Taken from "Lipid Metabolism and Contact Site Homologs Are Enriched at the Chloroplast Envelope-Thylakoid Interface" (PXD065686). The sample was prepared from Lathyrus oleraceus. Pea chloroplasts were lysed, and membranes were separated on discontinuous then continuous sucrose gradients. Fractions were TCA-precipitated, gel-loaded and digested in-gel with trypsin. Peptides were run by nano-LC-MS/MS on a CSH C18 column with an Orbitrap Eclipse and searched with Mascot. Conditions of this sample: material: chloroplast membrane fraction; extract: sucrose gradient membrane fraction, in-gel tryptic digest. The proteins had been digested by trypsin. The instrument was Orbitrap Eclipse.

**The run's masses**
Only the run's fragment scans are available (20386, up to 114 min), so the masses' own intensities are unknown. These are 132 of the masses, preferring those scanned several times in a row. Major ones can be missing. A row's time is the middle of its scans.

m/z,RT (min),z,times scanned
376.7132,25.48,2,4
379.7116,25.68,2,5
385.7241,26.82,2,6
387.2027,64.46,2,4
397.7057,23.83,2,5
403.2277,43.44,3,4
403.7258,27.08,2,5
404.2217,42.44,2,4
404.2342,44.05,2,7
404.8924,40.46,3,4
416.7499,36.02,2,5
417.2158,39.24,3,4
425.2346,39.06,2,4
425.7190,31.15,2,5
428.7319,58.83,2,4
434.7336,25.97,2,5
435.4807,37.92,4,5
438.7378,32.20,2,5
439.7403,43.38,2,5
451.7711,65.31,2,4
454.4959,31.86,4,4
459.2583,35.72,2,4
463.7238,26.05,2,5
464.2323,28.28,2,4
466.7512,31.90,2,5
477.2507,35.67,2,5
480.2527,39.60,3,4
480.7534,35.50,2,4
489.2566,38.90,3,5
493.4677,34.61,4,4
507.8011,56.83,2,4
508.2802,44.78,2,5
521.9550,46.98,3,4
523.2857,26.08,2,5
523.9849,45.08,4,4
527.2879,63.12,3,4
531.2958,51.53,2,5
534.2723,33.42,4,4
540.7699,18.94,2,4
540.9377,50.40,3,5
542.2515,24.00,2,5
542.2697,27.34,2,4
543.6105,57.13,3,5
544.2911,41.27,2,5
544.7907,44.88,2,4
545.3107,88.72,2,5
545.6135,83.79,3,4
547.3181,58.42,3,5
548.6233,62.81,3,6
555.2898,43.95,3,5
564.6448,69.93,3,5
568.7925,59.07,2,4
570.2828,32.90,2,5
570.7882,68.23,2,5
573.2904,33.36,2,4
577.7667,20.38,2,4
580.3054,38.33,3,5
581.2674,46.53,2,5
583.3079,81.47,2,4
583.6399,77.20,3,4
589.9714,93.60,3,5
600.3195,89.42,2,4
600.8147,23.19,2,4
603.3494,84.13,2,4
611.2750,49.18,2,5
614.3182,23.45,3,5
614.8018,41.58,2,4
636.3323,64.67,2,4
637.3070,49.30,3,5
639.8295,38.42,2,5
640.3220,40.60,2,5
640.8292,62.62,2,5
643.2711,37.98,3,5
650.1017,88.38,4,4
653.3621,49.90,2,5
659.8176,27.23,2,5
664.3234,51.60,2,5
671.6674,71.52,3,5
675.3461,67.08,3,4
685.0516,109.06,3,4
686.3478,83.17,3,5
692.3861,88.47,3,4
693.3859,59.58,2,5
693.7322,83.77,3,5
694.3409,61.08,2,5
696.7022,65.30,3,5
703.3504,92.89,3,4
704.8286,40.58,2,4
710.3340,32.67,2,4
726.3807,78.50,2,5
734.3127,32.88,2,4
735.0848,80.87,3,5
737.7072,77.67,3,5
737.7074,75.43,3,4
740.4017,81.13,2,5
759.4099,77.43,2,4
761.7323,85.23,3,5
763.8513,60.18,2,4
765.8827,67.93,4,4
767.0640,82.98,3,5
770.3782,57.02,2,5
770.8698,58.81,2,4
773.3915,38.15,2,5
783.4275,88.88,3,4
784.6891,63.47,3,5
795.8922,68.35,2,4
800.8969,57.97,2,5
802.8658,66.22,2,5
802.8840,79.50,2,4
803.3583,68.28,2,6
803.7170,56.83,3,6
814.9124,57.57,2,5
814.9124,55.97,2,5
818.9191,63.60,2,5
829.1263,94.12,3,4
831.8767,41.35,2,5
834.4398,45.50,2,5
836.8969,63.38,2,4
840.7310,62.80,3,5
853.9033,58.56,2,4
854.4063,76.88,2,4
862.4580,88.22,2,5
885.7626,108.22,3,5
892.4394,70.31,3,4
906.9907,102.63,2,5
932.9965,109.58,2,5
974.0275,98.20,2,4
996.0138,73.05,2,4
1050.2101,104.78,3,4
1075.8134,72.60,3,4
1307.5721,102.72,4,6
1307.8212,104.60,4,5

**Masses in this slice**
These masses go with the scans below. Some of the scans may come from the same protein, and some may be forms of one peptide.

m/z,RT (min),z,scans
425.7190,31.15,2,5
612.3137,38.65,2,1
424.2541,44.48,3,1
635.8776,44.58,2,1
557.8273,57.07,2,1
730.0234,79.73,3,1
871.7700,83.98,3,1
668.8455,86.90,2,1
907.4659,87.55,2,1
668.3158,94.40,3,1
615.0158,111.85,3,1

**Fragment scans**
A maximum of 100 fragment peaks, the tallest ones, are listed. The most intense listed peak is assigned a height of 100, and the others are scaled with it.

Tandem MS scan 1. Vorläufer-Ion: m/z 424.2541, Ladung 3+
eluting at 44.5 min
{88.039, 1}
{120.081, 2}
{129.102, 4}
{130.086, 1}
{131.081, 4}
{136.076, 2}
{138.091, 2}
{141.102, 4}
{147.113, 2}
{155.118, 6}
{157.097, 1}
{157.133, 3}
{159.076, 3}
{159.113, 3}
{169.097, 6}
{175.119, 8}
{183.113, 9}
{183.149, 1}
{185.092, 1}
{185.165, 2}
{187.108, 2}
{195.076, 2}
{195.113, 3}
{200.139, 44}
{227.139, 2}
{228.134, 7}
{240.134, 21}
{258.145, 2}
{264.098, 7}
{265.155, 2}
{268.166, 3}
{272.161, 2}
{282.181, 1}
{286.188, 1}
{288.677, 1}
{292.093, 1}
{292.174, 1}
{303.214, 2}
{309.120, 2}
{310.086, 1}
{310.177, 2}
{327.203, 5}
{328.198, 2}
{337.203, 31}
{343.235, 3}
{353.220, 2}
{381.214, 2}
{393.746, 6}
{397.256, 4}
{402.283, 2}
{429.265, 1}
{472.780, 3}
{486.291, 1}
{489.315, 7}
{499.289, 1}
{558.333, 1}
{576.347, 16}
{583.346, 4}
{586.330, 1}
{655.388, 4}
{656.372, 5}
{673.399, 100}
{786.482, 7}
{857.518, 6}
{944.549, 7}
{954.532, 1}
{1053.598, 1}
Peak annotations:
* 673.399 = y6
* 200.139 = a2
* 337.203 = y6++
* 240.134 = internal VSA-H2O
* 576.347 = y5
* 175.119 = y1
* 786.482 = y7
* 944.549 = y9
* 228.134 = b2
* 489.315 = y4
* 857.518 = y8
* 393.746 = y7++
* 169.097 = internal VS-H2O
* 327.203 = b3
* 656.372 = y6-NH3
* 655.388 = y6-H2O
* 131.081 = internal SA-CO
* 159.076 = internal SA
* 472.780 = y9++
* 159.113 = internal VS-CO
* 272.161 = internal SAL
* 258.145 = internal VSA
* 187.108 = internal VS
* 310.177 = b3-NH3
* 303.214 = y2
* 402.283 = y3
* 328.198 = y6-H2O++
* 499.289 = internal PSSVK
* 157.097 = internal PS-CO
* 282.181 = internal ALP
* 288.677 = y5++
* 286.188 = y2-NH3
* 558.333 = y5-H2O
* 429.265 = y8++
* 185.092 = internal PS
Leading candidate: NLVSALPSSVKR
Certainty: secure

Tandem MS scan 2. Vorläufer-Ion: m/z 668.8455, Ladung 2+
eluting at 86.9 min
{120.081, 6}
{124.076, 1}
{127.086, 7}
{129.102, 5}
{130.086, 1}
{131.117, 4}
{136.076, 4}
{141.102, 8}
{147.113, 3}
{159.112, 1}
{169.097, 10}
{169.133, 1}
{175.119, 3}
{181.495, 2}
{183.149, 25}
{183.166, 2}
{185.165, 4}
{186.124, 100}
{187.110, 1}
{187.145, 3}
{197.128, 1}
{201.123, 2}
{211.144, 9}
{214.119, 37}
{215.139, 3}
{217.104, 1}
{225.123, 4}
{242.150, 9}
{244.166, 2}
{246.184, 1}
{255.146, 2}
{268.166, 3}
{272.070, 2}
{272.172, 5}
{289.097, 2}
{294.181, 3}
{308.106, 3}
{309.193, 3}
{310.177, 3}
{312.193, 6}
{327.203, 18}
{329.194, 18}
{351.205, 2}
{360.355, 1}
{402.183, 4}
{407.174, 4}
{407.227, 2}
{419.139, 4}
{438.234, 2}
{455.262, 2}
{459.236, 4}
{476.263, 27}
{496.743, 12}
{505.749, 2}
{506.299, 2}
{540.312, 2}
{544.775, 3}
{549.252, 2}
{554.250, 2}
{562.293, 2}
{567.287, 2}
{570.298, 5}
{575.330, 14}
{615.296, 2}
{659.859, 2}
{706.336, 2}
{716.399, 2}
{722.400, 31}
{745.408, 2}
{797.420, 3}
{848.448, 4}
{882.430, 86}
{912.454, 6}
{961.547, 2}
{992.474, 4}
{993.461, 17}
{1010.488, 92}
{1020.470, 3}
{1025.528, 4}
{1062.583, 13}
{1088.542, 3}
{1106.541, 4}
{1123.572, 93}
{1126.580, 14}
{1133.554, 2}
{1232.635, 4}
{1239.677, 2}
Peak annotations:
* 186.124 = a2
* 1123.572 = y9
* 1010.488 = y8
* 882.430 = y7
* 214.119 = b2
* 722.400 = y6
* 476.263 = y4
* 329.194 = y3
* 327.203 = b3
* 993.461 = y8-NH3
* 575.330 = y5
* 242.150 = internal LQ
* 120.081 = imm. F
* 272.172 = y2
* 402.183 = internal LQC[Carbamidomethyl]
* 1106.541 = y9-NH3
* 459.236 = y4-NH3
* 407.174 = internal C[Carbamidomethyl]FV
* 175.119 = y1
* 309.193 = b3-H2O
* 308.106 = internal C[Carbamidomethyl]F
* 310.177 = b3-NH3
* 505.749 = y8++
* 255.146 = y2-NH3
* 289.097 = internal QC[Carbamidomethyl]
* 549.252 = internal LQC[Carbamidomethyl]F
* 562.293 = y9++
* 615.296 = b5
* 455.262 = b4
* 438.234 = b4-NH3
Leading candidate: NVLQC[Carbamidomethyl]FVFGPR
Certainty: secure

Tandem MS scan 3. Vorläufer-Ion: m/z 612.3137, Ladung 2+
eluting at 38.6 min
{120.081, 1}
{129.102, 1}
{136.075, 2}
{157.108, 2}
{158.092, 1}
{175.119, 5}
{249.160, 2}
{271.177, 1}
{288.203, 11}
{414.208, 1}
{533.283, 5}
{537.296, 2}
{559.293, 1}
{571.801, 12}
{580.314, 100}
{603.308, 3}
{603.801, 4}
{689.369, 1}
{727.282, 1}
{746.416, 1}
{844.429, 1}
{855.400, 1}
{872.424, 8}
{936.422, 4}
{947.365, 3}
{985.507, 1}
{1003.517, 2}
Peak annotations:
* 580.314 = precursor-CH4SO++
* 288.203 = y2
* 872.424 = b7-CH4SO
* 175.119 = y1
* 936.422 = b7
* 603.801 = precursor-NH3++
* 603.308 = precursor-H2O++
* 1003.517 = y8-CH4SO
* 157.108 = y1-H2O
* 985.507 = b8-CH4SO
* 414.208 = b3
* 746.416 = y6-CH4SO
* 271.177 = y2-NH3
* 120.081 = imm. F
* 158.092 = y1-NH3
Leading candidate: RQEFM[Oxidation]VELR
Certainty: probable

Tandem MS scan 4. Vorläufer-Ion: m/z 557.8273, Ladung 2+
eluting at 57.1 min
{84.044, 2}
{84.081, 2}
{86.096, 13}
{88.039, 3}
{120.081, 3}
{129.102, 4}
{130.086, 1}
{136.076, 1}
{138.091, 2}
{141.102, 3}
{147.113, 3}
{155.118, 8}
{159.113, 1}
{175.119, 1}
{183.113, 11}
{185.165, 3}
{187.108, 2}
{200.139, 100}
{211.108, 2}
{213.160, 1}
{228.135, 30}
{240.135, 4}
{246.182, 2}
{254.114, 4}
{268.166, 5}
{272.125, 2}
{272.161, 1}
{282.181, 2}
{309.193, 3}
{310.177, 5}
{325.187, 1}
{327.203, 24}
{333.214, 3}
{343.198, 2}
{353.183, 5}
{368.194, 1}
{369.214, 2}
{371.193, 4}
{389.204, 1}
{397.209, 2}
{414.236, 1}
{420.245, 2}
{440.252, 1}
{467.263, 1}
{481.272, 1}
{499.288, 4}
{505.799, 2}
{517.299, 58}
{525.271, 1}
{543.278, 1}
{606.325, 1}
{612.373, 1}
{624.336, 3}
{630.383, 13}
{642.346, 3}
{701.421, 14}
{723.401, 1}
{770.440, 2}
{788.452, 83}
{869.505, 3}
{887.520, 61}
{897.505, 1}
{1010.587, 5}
Against scan 1, the neutral mass is about 156.10 Da lighter. Recurring here: scan 1's b2 and b3. Moved by the same mass: scan 1's y2 to 147.113 (y1 here), y3 to 246.182 (y2 here), y4 to 333.214 (y3 here), y5 to 420.245 (y4 here), y6 to 517.299 (y5 here).
Peak annotations:
* 200.139 = a2
* 788.452 = y8
* 887.520 = y9
* 517.299 = y5
* 228.135 = b2
* 327.203 = b3
* 701.421 = y7
* 86.096 = imm. L/I
* 630.383 = y6
* 310.177 = b3-NH3
* 499.288 = y5-H2O
* 254.114 = internal PSS-H2O
* 371.193 = internal PSSV
* 129.102 = y1-H2O
* 333.214 = y3
* 309.193 = b3-H2O
* 147.113 = y1
* 185.165 = internal LV-CO
* 869.505 = y9-H2O
* 770.440 = y8-H2O
* 272.125 = internal PSS
* 84.081 = imm. K-NH3
* 187.108 = internal VS
* 420.245 = y4
* 211.108 = b2-NH3
* 246.182 = y2
* 282.181 = internal ALP
* 397.209 = b4-NH3
* 369.214 = internal SALP
* 130.086 = y1-NH3
* 272.161 = internal SAL
* 159.113 = internal VS-CO
* 612.373 = y6-H2O
* 414.236 = b4
* 467.263 = b5-H2O
* 213.160 = internal LV
Leading candidate: NLVSALPSSVK
Certainty: secure

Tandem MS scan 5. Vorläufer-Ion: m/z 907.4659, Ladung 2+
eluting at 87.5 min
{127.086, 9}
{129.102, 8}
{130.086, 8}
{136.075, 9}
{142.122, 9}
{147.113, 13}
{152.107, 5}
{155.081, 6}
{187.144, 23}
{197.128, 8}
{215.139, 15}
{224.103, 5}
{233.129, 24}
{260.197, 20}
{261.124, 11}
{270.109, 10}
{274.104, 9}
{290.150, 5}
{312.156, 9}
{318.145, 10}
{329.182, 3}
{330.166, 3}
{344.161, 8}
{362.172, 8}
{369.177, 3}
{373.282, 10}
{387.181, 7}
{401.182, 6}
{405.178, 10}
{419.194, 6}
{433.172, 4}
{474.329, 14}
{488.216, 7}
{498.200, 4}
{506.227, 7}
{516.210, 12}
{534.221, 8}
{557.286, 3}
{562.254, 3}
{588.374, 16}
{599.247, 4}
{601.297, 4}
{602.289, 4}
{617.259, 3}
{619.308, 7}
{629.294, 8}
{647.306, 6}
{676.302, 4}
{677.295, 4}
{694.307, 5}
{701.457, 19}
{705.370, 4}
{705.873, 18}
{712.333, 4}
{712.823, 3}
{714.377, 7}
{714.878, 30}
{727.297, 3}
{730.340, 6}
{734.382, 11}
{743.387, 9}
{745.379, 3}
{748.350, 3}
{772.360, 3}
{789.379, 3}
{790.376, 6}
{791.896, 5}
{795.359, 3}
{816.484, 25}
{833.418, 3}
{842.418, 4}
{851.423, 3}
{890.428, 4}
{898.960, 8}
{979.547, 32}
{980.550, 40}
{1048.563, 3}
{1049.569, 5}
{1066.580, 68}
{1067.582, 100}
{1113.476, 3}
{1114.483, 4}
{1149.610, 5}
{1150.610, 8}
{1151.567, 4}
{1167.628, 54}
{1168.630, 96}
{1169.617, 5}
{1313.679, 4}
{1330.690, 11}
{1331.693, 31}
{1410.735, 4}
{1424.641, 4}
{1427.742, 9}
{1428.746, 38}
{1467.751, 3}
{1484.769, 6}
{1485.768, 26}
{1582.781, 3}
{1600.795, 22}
Peak annotations:
* 1066.580 = y9
* 1167.628 = y10
* 979.547 = y8
* 816.484 = y7
* 233.129 = internal PY-CO
* 187.144 = a2
* 260.197 = y2
* 701.457 = y6
* 588.374 = y5
* 215.139 = b2
* 474.329 = y4
* 147.113 = y1
* 261.124 = internal PY
* 1330.690 = y11
* 318.145 = internal GPY
* 373.282 = y3
* 270.109 = internal DGP
* 136.075 = imm. Y
* 312.156 = b3-H2O
* 274.104 = internal TDG
* 127.086 = internal GP-CO
* 1427.742 = y12
* 898.960 = precursor-NH3++
* 344.161 = internal PYT-H2O
* 629.294 = b6-H2O
* 362.172 = internal PYT
* 197.128 = b2-H2O
* 129.102 = y1-H2O
* 130.086 = y1-NH3
* 1150.610 = y10-NH3
* 619.308 = a6
* 506.227 = internal YDLN
* 714.377 = y12++
* 155.081 = internal GP
* 647.306 = b6
* 730.340 = b7-H2O
* 419.194 = internal GPYT
* 1484.769 = y13
* 1149.610 = y10-H2O
* 433.172 = internal DGPY
* 705.370 = y12-H2O++
* 1114.483 = b10 M+1
* 842.418 = y15-NH3++
* 748.350 = b7
* 330.166 = b3
* 1467.751 = y13-NH3
* 329.182 = internal LNT
* 1048.563 = y9-H2O
* 727.297 = internal PYTSYD
* 369.177 = b4-H2O
* 1113.476 = b10
Leading candidate: LTDGPYTSYDLNTLLK
Certainty: secure

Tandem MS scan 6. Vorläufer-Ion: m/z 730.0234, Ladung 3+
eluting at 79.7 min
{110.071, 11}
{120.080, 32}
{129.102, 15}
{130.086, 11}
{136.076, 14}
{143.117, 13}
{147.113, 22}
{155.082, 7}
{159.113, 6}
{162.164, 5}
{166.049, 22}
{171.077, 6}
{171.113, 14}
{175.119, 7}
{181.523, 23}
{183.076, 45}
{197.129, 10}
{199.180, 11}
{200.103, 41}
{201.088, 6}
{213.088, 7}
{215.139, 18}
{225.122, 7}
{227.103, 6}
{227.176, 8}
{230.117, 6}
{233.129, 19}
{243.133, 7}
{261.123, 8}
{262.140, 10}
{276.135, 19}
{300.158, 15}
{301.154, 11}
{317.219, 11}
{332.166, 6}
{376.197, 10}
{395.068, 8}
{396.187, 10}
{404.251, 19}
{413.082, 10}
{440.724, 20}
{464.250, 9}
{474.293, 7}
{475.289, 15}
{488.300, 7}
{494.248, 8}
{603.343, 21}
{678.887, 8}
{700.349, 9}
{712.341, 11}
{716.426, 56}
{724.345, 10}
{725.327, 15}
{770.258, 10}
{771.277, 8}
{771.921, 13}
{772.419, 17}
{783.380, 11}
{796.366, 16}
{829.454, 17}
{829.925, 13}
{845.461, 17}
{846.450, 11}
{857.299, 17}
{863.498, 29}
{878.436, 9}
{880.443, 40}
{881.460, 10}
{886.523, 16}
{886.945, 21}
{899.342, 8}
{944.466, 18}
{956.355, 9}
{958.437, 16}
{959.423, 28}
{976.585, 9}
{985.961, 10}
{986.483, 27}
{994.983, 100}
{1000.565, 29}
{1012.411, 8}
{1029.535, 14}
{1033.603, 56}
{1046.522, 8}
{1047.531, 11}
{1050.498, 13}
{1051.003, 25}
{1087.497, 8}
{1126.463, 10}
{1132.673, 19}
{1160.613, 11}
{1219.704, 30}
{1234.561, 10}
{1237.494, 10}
Peak annotations:
* 994.983 = y19++
* 1033.603 = y10
* 716.426 = y7
* 183.076 = b2-NH3
* 200.103 = b2
* 120.080 = imm. F
* 1219.704 = y12
* 863.498 = y8
* 1051.003 = y20-NH3++ M+1
* 147.113 = y1
* 603.343 = y6
* 886.945 = y17++
* 404.251 = y4
* 1132.673 = y11
* 944.466 = y18++
* 772.419 = y15++ M+1
* 475.289 = y5
* 129.102 = y1-H2O
* 171.113 = internal GL
* 1050.498 = y20-NH3++
* 143.117 = internal GL-CO
* 771.921 = y15++
* 317.219 = y3
* 130.086 = y1-NH3
* 110.071 = imm. H
* 301.154 = b3
* 724.345 = precursor-NH3+++
* 878.436 = y17-NH3++
* 976.585 = y9
* 678.887 = y13++
* 159.113 = y3++
Leading candidate: AQTDDDGEHSVGLFLQASGIK
Certainty: secure

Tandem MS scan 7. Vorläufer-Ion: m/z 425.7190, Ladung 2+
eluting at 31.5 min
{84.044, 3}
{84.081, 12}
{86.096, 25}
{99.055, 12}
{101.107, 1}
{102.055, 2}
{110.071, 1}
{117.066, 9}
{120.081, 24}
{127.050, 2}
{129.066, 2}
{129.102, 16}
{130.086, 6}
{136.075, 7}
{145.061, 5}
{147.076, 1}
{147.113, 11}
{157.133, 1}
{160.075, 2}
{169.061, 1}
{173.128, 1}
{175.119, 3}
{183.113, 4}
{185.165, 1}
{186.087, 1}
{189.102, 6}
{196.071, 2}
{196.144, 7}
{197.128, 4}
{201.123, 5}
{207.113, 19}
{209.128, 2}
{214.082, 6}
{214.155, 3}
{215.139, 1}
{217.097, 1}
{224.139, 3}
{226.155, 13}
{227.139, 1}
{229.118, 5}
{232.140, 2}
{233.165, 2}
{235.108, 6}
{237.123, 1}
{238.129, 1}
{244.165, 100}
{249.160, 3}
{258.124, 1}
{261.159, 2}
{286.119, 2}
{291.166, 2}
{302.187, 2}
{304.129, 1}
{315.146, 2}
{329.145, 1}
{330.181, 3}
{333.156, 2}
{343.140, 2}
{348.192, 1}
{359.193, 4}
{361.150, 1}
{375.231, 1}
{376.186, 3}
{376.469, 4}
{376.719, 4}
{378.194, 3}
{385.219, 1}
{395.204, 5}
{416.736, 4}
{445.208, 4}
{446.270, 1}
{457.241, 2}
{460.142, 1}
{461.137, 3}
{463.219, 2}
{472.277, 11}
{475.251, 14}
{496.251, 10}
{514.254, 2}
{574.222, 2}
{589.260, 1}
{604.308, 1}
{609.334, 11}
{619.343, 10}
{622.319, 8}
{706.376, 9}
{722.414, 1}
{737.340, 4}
Peak annotations:
* 86.096 = imm. L/I
* 120.081 = imm. F
* 129.102 = y1-H2O
* 475.251 = y5
* 84.081 = imm. K-NH3
* 147.113 = y1
* 622.319 = y6
* 130.086 = y1-NH3
* 229.118 = b2
* 201.123 = a2
* 737.340 = y7
* 376.186 = b3
* 378.194 = y4
* 291.166 = y3
* 457.241 = y5-H2O
* 604.308 = y6-H2O
* 329.145 = internal PSGS
* 348.192 = a3
* 101.107 = imm. K
* 238.129 = y5++
Leading candidate: LDFPSGSK
Certainty: probable
Further peaks fit a co-eluting peptide: GSSFLDPK (2+, m/z 425.72): b2 145.061, y2 244.165, y3 359.193, y4 472.277, y5 619.343, y6 706.376

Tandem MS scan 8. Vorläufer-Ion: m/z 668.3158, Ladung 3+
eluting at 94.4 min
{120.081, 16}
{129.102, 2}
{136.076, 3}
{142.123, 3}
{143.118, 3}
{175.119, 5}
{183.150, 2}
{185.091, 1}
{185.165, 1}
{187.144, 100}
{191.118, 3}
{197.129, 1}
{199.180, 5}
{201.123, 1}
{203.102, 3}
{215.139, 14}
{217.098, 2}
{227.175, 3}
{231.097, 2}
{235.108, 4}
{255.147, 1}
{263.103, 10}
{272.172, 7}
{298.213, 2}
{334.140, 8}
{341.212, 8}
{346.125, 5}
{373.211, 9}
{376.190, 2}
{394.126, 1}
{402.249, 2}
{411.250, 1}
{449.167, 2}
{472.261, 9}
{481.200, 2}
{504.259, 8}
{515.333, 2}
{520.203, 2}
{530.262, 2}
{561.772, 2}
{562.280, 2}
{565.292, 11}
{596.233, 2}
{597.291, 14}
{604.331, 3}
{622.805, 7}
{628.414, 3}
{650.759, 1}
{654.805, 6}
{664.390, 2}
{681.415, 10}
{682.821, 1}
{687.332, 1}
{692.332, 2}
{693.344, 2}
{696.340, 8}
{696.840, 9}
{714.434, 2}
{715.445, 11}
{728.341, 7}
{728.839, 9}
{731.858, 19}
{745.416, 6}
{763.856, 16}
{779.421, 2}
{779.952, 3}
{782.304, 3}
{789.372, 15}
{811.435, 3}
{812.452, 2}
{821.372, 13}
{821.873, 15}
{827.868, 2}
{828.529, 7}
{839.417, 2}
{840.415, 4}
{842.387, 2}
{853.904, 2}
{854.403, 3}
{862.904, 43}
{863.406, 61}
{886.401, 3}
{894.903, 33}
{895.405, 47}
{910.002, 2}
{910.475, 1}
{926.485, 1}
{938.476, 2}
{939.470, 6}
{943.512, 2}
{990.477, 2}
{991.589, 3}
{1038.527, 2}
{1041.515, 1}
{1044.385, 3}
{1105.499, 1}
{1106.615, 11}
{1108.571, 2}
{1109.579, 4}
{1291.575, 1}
Peak annotations:
* 187.144 = a2
* 863.406 = y15-CH4SO++ M+1
* 895.405 = y15++ M+1
* 862.904 = y15-CH4SO++
* 894.903 = y15++
* 731.858 = y13-CH4SO++
* 763.856 = y13++
* 120.081 = imm. F
* 789.372 = y14-CH4SO++
* 821.873 = y14++ M+1
* 215.139 = b2
* 597.291 = y10++
* 821.372 = y14++
* 565.292 = y10-CH4SO++
* 263.103 = internal FD
* 681.415 = y6-CH4SO
* 472.261 = y8-CH4SO++
* 696.840 = y12-CH4SO++ M+1
* 728.839 = y12++ M+1
* 373.211 = y6++
* 504.259 = y8++
* 334.140 = internal FDA
* 341.212 = y6-CH4SO++
* 696.340 = y12-CH4SO++
* 728.341 = y12++
* 622.805 = y11-CH4SO++
* 272.172 = y2
* 745.416 = y6
* 654.805 = y11++
* 175.119 = y1
* 235.108 = internal FD-CO
* 449.167 = internal DAFD
* 943.512 = y8-CH4SO
* 530.262 = b5-H2O
* 561.772 = y9++
* 990.477 = y8-NH3
* 411.250 = y3-NH3
* 1291.575 = y11-NH3
* 255.147 = y2-NH3
* 197.129 = b2-H2O
Leading candidate: TIFDAFDADFDGM[Oxidation]LRPR
Certainty: secure

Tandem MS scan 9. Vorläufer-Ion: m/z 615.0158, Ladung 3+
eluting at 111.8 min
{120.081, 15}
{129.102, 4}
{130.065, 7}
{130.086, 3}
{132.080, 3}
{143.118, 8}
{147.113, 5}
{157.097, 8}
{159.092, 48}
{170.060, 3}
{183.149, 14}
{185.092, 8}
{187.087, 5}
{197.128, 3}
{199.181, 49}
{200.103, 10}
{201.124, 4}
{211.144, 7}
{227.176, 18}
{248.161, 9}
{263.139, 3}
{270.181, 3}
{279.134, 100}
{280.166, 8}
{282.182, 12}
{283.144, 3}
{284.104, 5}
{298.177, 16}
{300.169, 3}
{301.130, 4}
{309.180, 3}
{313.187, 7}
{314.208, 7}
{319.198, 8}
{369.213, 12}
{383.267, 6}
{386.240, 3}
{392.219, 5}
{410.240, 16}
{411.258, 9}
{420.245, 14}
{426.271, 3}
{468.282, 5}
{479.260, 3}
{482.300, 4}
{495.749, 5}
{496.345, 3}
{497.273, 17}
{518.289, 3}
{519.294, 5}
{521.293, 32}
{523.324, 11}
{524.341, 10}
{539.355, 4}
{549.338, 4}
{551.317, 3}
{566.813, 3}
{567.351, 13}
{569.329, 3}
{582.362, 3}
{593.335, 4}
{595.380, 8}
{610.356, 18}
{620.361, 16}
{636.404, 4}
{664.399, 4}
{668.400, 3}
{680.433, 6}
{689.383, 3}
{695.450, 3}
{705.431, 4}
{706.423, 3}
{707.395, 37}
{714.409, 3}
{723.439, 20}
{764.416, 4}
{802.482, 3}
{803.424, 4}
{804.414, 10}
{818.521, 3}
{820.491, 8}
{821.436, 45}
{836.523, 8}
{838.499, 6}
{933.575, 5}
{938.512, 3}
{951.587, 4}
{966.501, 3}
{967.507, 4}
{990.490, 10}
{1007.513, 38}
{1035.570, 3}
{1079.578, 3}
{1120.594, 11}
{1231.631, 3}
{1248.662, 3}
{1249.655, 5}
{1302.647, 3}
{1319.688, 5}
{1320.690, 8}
Peak annotations:
* 199.181 = a2
* 159.092 = imm. W
* 821.436 = y8
* 1007.513 = y9
* 707.395 = y7
* 521.293 = y5
* 723.439 = b7
* 227.176 = b2
* 298.177 = internal ISP
* 410.240 = internal PIAQ
* 620.361 = y6
* 420.245 = y4
* 183.149 = internal PI-CO
* 369.213 = internal SPIA
* 282.182 = internal PIA
* 523.324 = internal PIAQI
* 1120.594 = y10
* 524.341 = b5
* 804.414 = y8-NH3
* 990.490 = y9-NH3
* 200.103 = internal AQ
* 411.258 = b4
* 248.161 = y2
* 185.092 = internal SP
* 1320.690 = y12 M+1
* 157.097 = internal SP-CO
* 836.523 = b8
* 280.166 = internal ISP-H2O
* 595.380 = b6
* 319.198 = y3
* 313.187 = internal IAQ
* 314.208 = b3
* 211.144 = internal PI
* 383.267 = a4
* 1319.688 = y12
* 1249.655 = y11 M+1
* 147.113 = y1
* 495.749 = y9-NH3++
* 705.431 = b7-H2O
* 129.102 = y1-H2O
* 803.424 = y8-H2O
* 301.130 = internal WN
* 201.124 = internal IS
* 1248.662 = y11
* 689.383 = y7-H2O
* 130.086 = y1-NH3
* 1231.631 = y11-NH3
* 818.521 = b8-H2O
* 695.450 = a7
* 426.271 = internal IAQI
* 300.169 = internal IW
Leading candidate: IISPIAQIWNSVTTATK
Certainty: secure

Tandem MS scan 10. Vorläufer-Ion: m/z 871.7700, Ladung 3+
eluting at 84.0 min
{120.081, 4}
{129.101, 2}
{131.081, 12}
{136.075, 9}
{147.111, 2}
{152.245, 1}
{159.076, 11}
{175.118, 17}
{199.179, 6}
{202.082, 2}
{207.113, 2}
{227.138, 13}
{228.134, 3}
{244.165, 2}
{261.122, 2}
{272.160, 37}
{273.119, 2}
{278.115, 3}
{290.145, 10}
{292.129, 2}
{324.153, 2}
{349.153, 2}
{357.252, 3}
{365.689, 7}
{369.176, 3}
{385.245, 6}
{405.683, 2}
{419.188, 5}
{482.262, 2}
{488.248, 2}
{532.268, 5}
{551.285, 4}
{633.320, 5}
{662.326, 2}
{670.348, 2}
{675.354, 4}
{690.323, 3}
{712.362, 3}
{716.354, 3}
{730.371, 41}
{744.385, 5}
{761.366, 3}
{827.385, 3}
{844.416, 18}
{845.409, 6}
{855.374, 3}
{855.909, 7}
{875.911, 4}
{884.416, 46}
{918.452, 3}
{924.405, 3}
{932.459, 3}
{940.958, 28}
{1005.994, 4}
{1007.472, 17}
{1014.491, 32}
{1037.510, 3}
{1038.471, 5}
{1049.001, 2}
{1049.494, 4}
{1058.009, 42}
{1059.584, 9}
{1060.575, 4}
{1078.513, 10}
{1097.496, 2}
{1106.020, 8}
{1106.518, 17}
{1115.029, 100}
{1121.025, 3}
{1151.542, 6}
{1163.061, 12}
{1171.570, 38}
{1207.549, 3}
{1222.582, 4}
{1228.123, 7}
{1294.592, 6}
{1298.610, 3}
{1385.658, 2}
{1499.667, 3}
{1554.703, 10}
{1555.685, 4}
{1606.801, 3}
Peak annotations:
* 1115.029 = y19++
* 884.416 = y15++
* 1058.009 = y18++
* 730.371 = y6
* 1171.570 = y20++
* 272.160 = b3
* 1014.491 = y17++
* 940.958 = y16++
* 844.416 = y7
* 1106.518 = y19-NH3++
* 175.118 = y1
* 1007.472 = y8
* 131.081 = a2
* 1163.061 = y20-NH3++
* 159.076 = b2
* 1554.703 = y13
* 1078.513 = y9
* 290.145 = y2
* 1059.584 = b10
* 136.075 = imm. Y
* 1106.020 = y19-H2O++
* 855.909 = y14++
* 365.689 = y6++
* 1228.123 = y21++
* 385.245 = b4
* 1294.592 = y11
* 419.188 = y3
* 633.320 = y5
* 532.268 = y4
* 875.911 = y15-NH3++
* 1049.494 = y18-NH3++
* 120.081 = imm. F
* 712.362 = y6-H2O
* 827.385 = y7-NH3
* 716.354 = b7-NH3
* 228.134 = internal LN
* 278.115 = internal YN
* 1207.549 = y10
* 1049.001 = y18-H2O++
* 482.262 = b5-NH3
* 273.119 = y2-NH3
* 202.082 = internal NS
* 261.122 = internal PY
* 244.165 = a3
Leading candidate: SALLNSFIGRPYSEAYNPTIEDR
Certainty: secure

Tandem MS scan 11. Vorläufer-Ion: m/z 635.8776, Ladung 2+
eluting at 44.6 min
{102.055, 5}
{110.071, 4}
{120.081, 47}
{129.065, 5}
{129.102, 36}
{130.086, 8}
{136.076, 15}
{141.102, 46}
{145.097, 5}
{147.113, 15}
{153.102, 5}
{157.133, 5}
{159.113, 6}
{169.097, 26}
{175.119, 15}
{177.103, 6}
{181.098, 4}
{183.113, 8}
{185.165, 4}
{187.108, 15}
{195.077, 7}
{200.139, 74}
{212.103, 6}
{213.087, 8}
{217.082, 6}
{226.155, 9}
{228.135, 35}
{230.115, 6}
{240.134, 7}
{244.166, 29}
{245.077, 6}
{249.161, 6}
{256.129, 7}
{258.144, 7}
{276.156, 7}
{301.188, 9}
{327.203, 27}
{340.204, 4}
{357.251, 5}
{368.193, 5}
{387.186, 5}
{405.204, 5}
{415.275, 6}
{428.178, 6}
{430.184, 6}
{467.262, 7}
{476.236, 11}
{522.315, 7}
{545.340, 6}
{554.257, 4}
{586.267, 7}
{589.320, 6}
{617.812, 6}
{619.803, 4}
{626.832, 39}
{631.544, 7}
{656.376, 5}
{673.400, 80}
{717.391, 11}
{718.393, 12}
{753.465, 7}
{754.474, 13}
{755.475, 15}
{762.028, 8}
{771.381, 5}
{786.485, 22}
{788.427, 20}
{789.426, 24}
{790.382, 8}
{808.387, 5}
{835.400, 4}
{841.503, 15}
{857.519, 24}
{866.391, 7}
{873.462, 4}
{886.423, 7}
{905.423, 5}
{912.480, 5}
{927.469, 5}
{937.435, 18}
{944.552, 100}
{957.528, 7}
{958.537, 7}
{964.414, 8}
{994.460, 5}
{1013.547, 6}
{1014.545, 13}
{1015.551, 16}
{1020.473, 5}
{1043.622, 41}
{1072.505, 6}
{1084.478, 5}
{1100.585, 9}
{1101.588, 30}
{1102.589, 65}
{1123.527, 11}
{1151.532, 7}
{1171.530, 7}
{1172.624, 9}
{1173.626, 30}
Same neutral mass as scan 1, in a different charge state and at about the same time. Recurring here: scan 1's b2, b3, y1, y6, y7, y8 and y9.
Peak annotations:
* 944.552 = y9
* 673.400 = y6
* 200.139 = a2
* 1043.622 = y10
* 228.135 = b2
* 327.203 = b3
* 857.519 = y8
* 786.485 = y7
* 175.119 = y1
* 467.262 = b5-H2O
* 258.144 = internal VSA
* 522.315 = y10++
* 240.134 = internal VSA-H2O
* 656.376 = y6-NH3
Leading candidate: NLVSALPSSVKR
Certainty: secure

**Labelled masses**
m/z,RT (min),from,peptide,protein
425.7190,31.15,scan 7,LDFPSGSK,"Protein TRIGALACTOSYLDIACYLGLYCEROL 4, chloroplastic (A0A9D5BMH1)"
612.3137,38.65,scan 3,RQEFM[Oxidation]VELR,"Protein TRIGALACTOSYLDIACYLGLYCEROL 4, chloroplastic (A0A9D5BMH1)"
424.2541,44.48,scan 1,NLVSALPSSVKR,NAD(P)-binding domain-containing protein (A0A9D4YBX7)
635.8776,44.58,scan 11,NLVSALPSSVKR,NAD(P)-binding domain-containing protein (A0A9D4YBX7)
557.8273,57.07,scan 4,NLVSALPSSVK,NAD(P)-binding domain-containing protein (A0A9D4YBX7)
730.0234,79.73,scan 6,AQTDDDGEHSVGLFLQASGIK,"Protein TRIGALACTOSYLDIACYLGLYCEROL 4, chloroplastic (A0A9D5BMH1)"
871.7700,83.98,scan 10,SALLNSFIGRPYSEAYNPTIEDR,Mitochondrial Rho GTPase (A0A9D5A853)
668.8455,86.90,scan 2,NVLQC[Carbamidomethyl]FVFGPR,Mitochondrial Rho GTPase (A0A9D5A853)
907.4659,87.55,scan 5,LTDGPYTSYDLNTLLK,NAD(P)-binding domain-containing protein (A0A9D4YBX7)
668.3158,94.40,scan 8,TIFDAFDADFDGM[Oxidation]LRPR,Mitochondrial Rho GTPase (A0A9D5A853)
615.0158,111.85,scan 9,IISPIAQIWNSVTTATK,Uncharacterized protein (A0A9D4ZTV3)

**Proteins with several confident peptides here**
- Scans 1, 4, 5 and 11: 3 peptides of NAD(P)-binding domain-containing protein (KIW84_022209, A0A9D4YBX7). These scans cover residues 180-191 and 242-257 of its 328 residues.
- Scans 2, 8 and 10: 3 peptides of Mitochondrial Rho GTPase (KIW84_064048, A0A9D5A853). These scans cover residues 323-339, 425-435 and 440-462 of its 646 residues.
- Scans 3, 6 and 7: 3 peptides of Protein TRIGALACTOSYLDIACYLGLYCEROL 4, chloroplastic (KIW84_014172, A0A9D5BMH1). These scans cover residues 409-429, 463-470 and 560-568 of its 572 residues.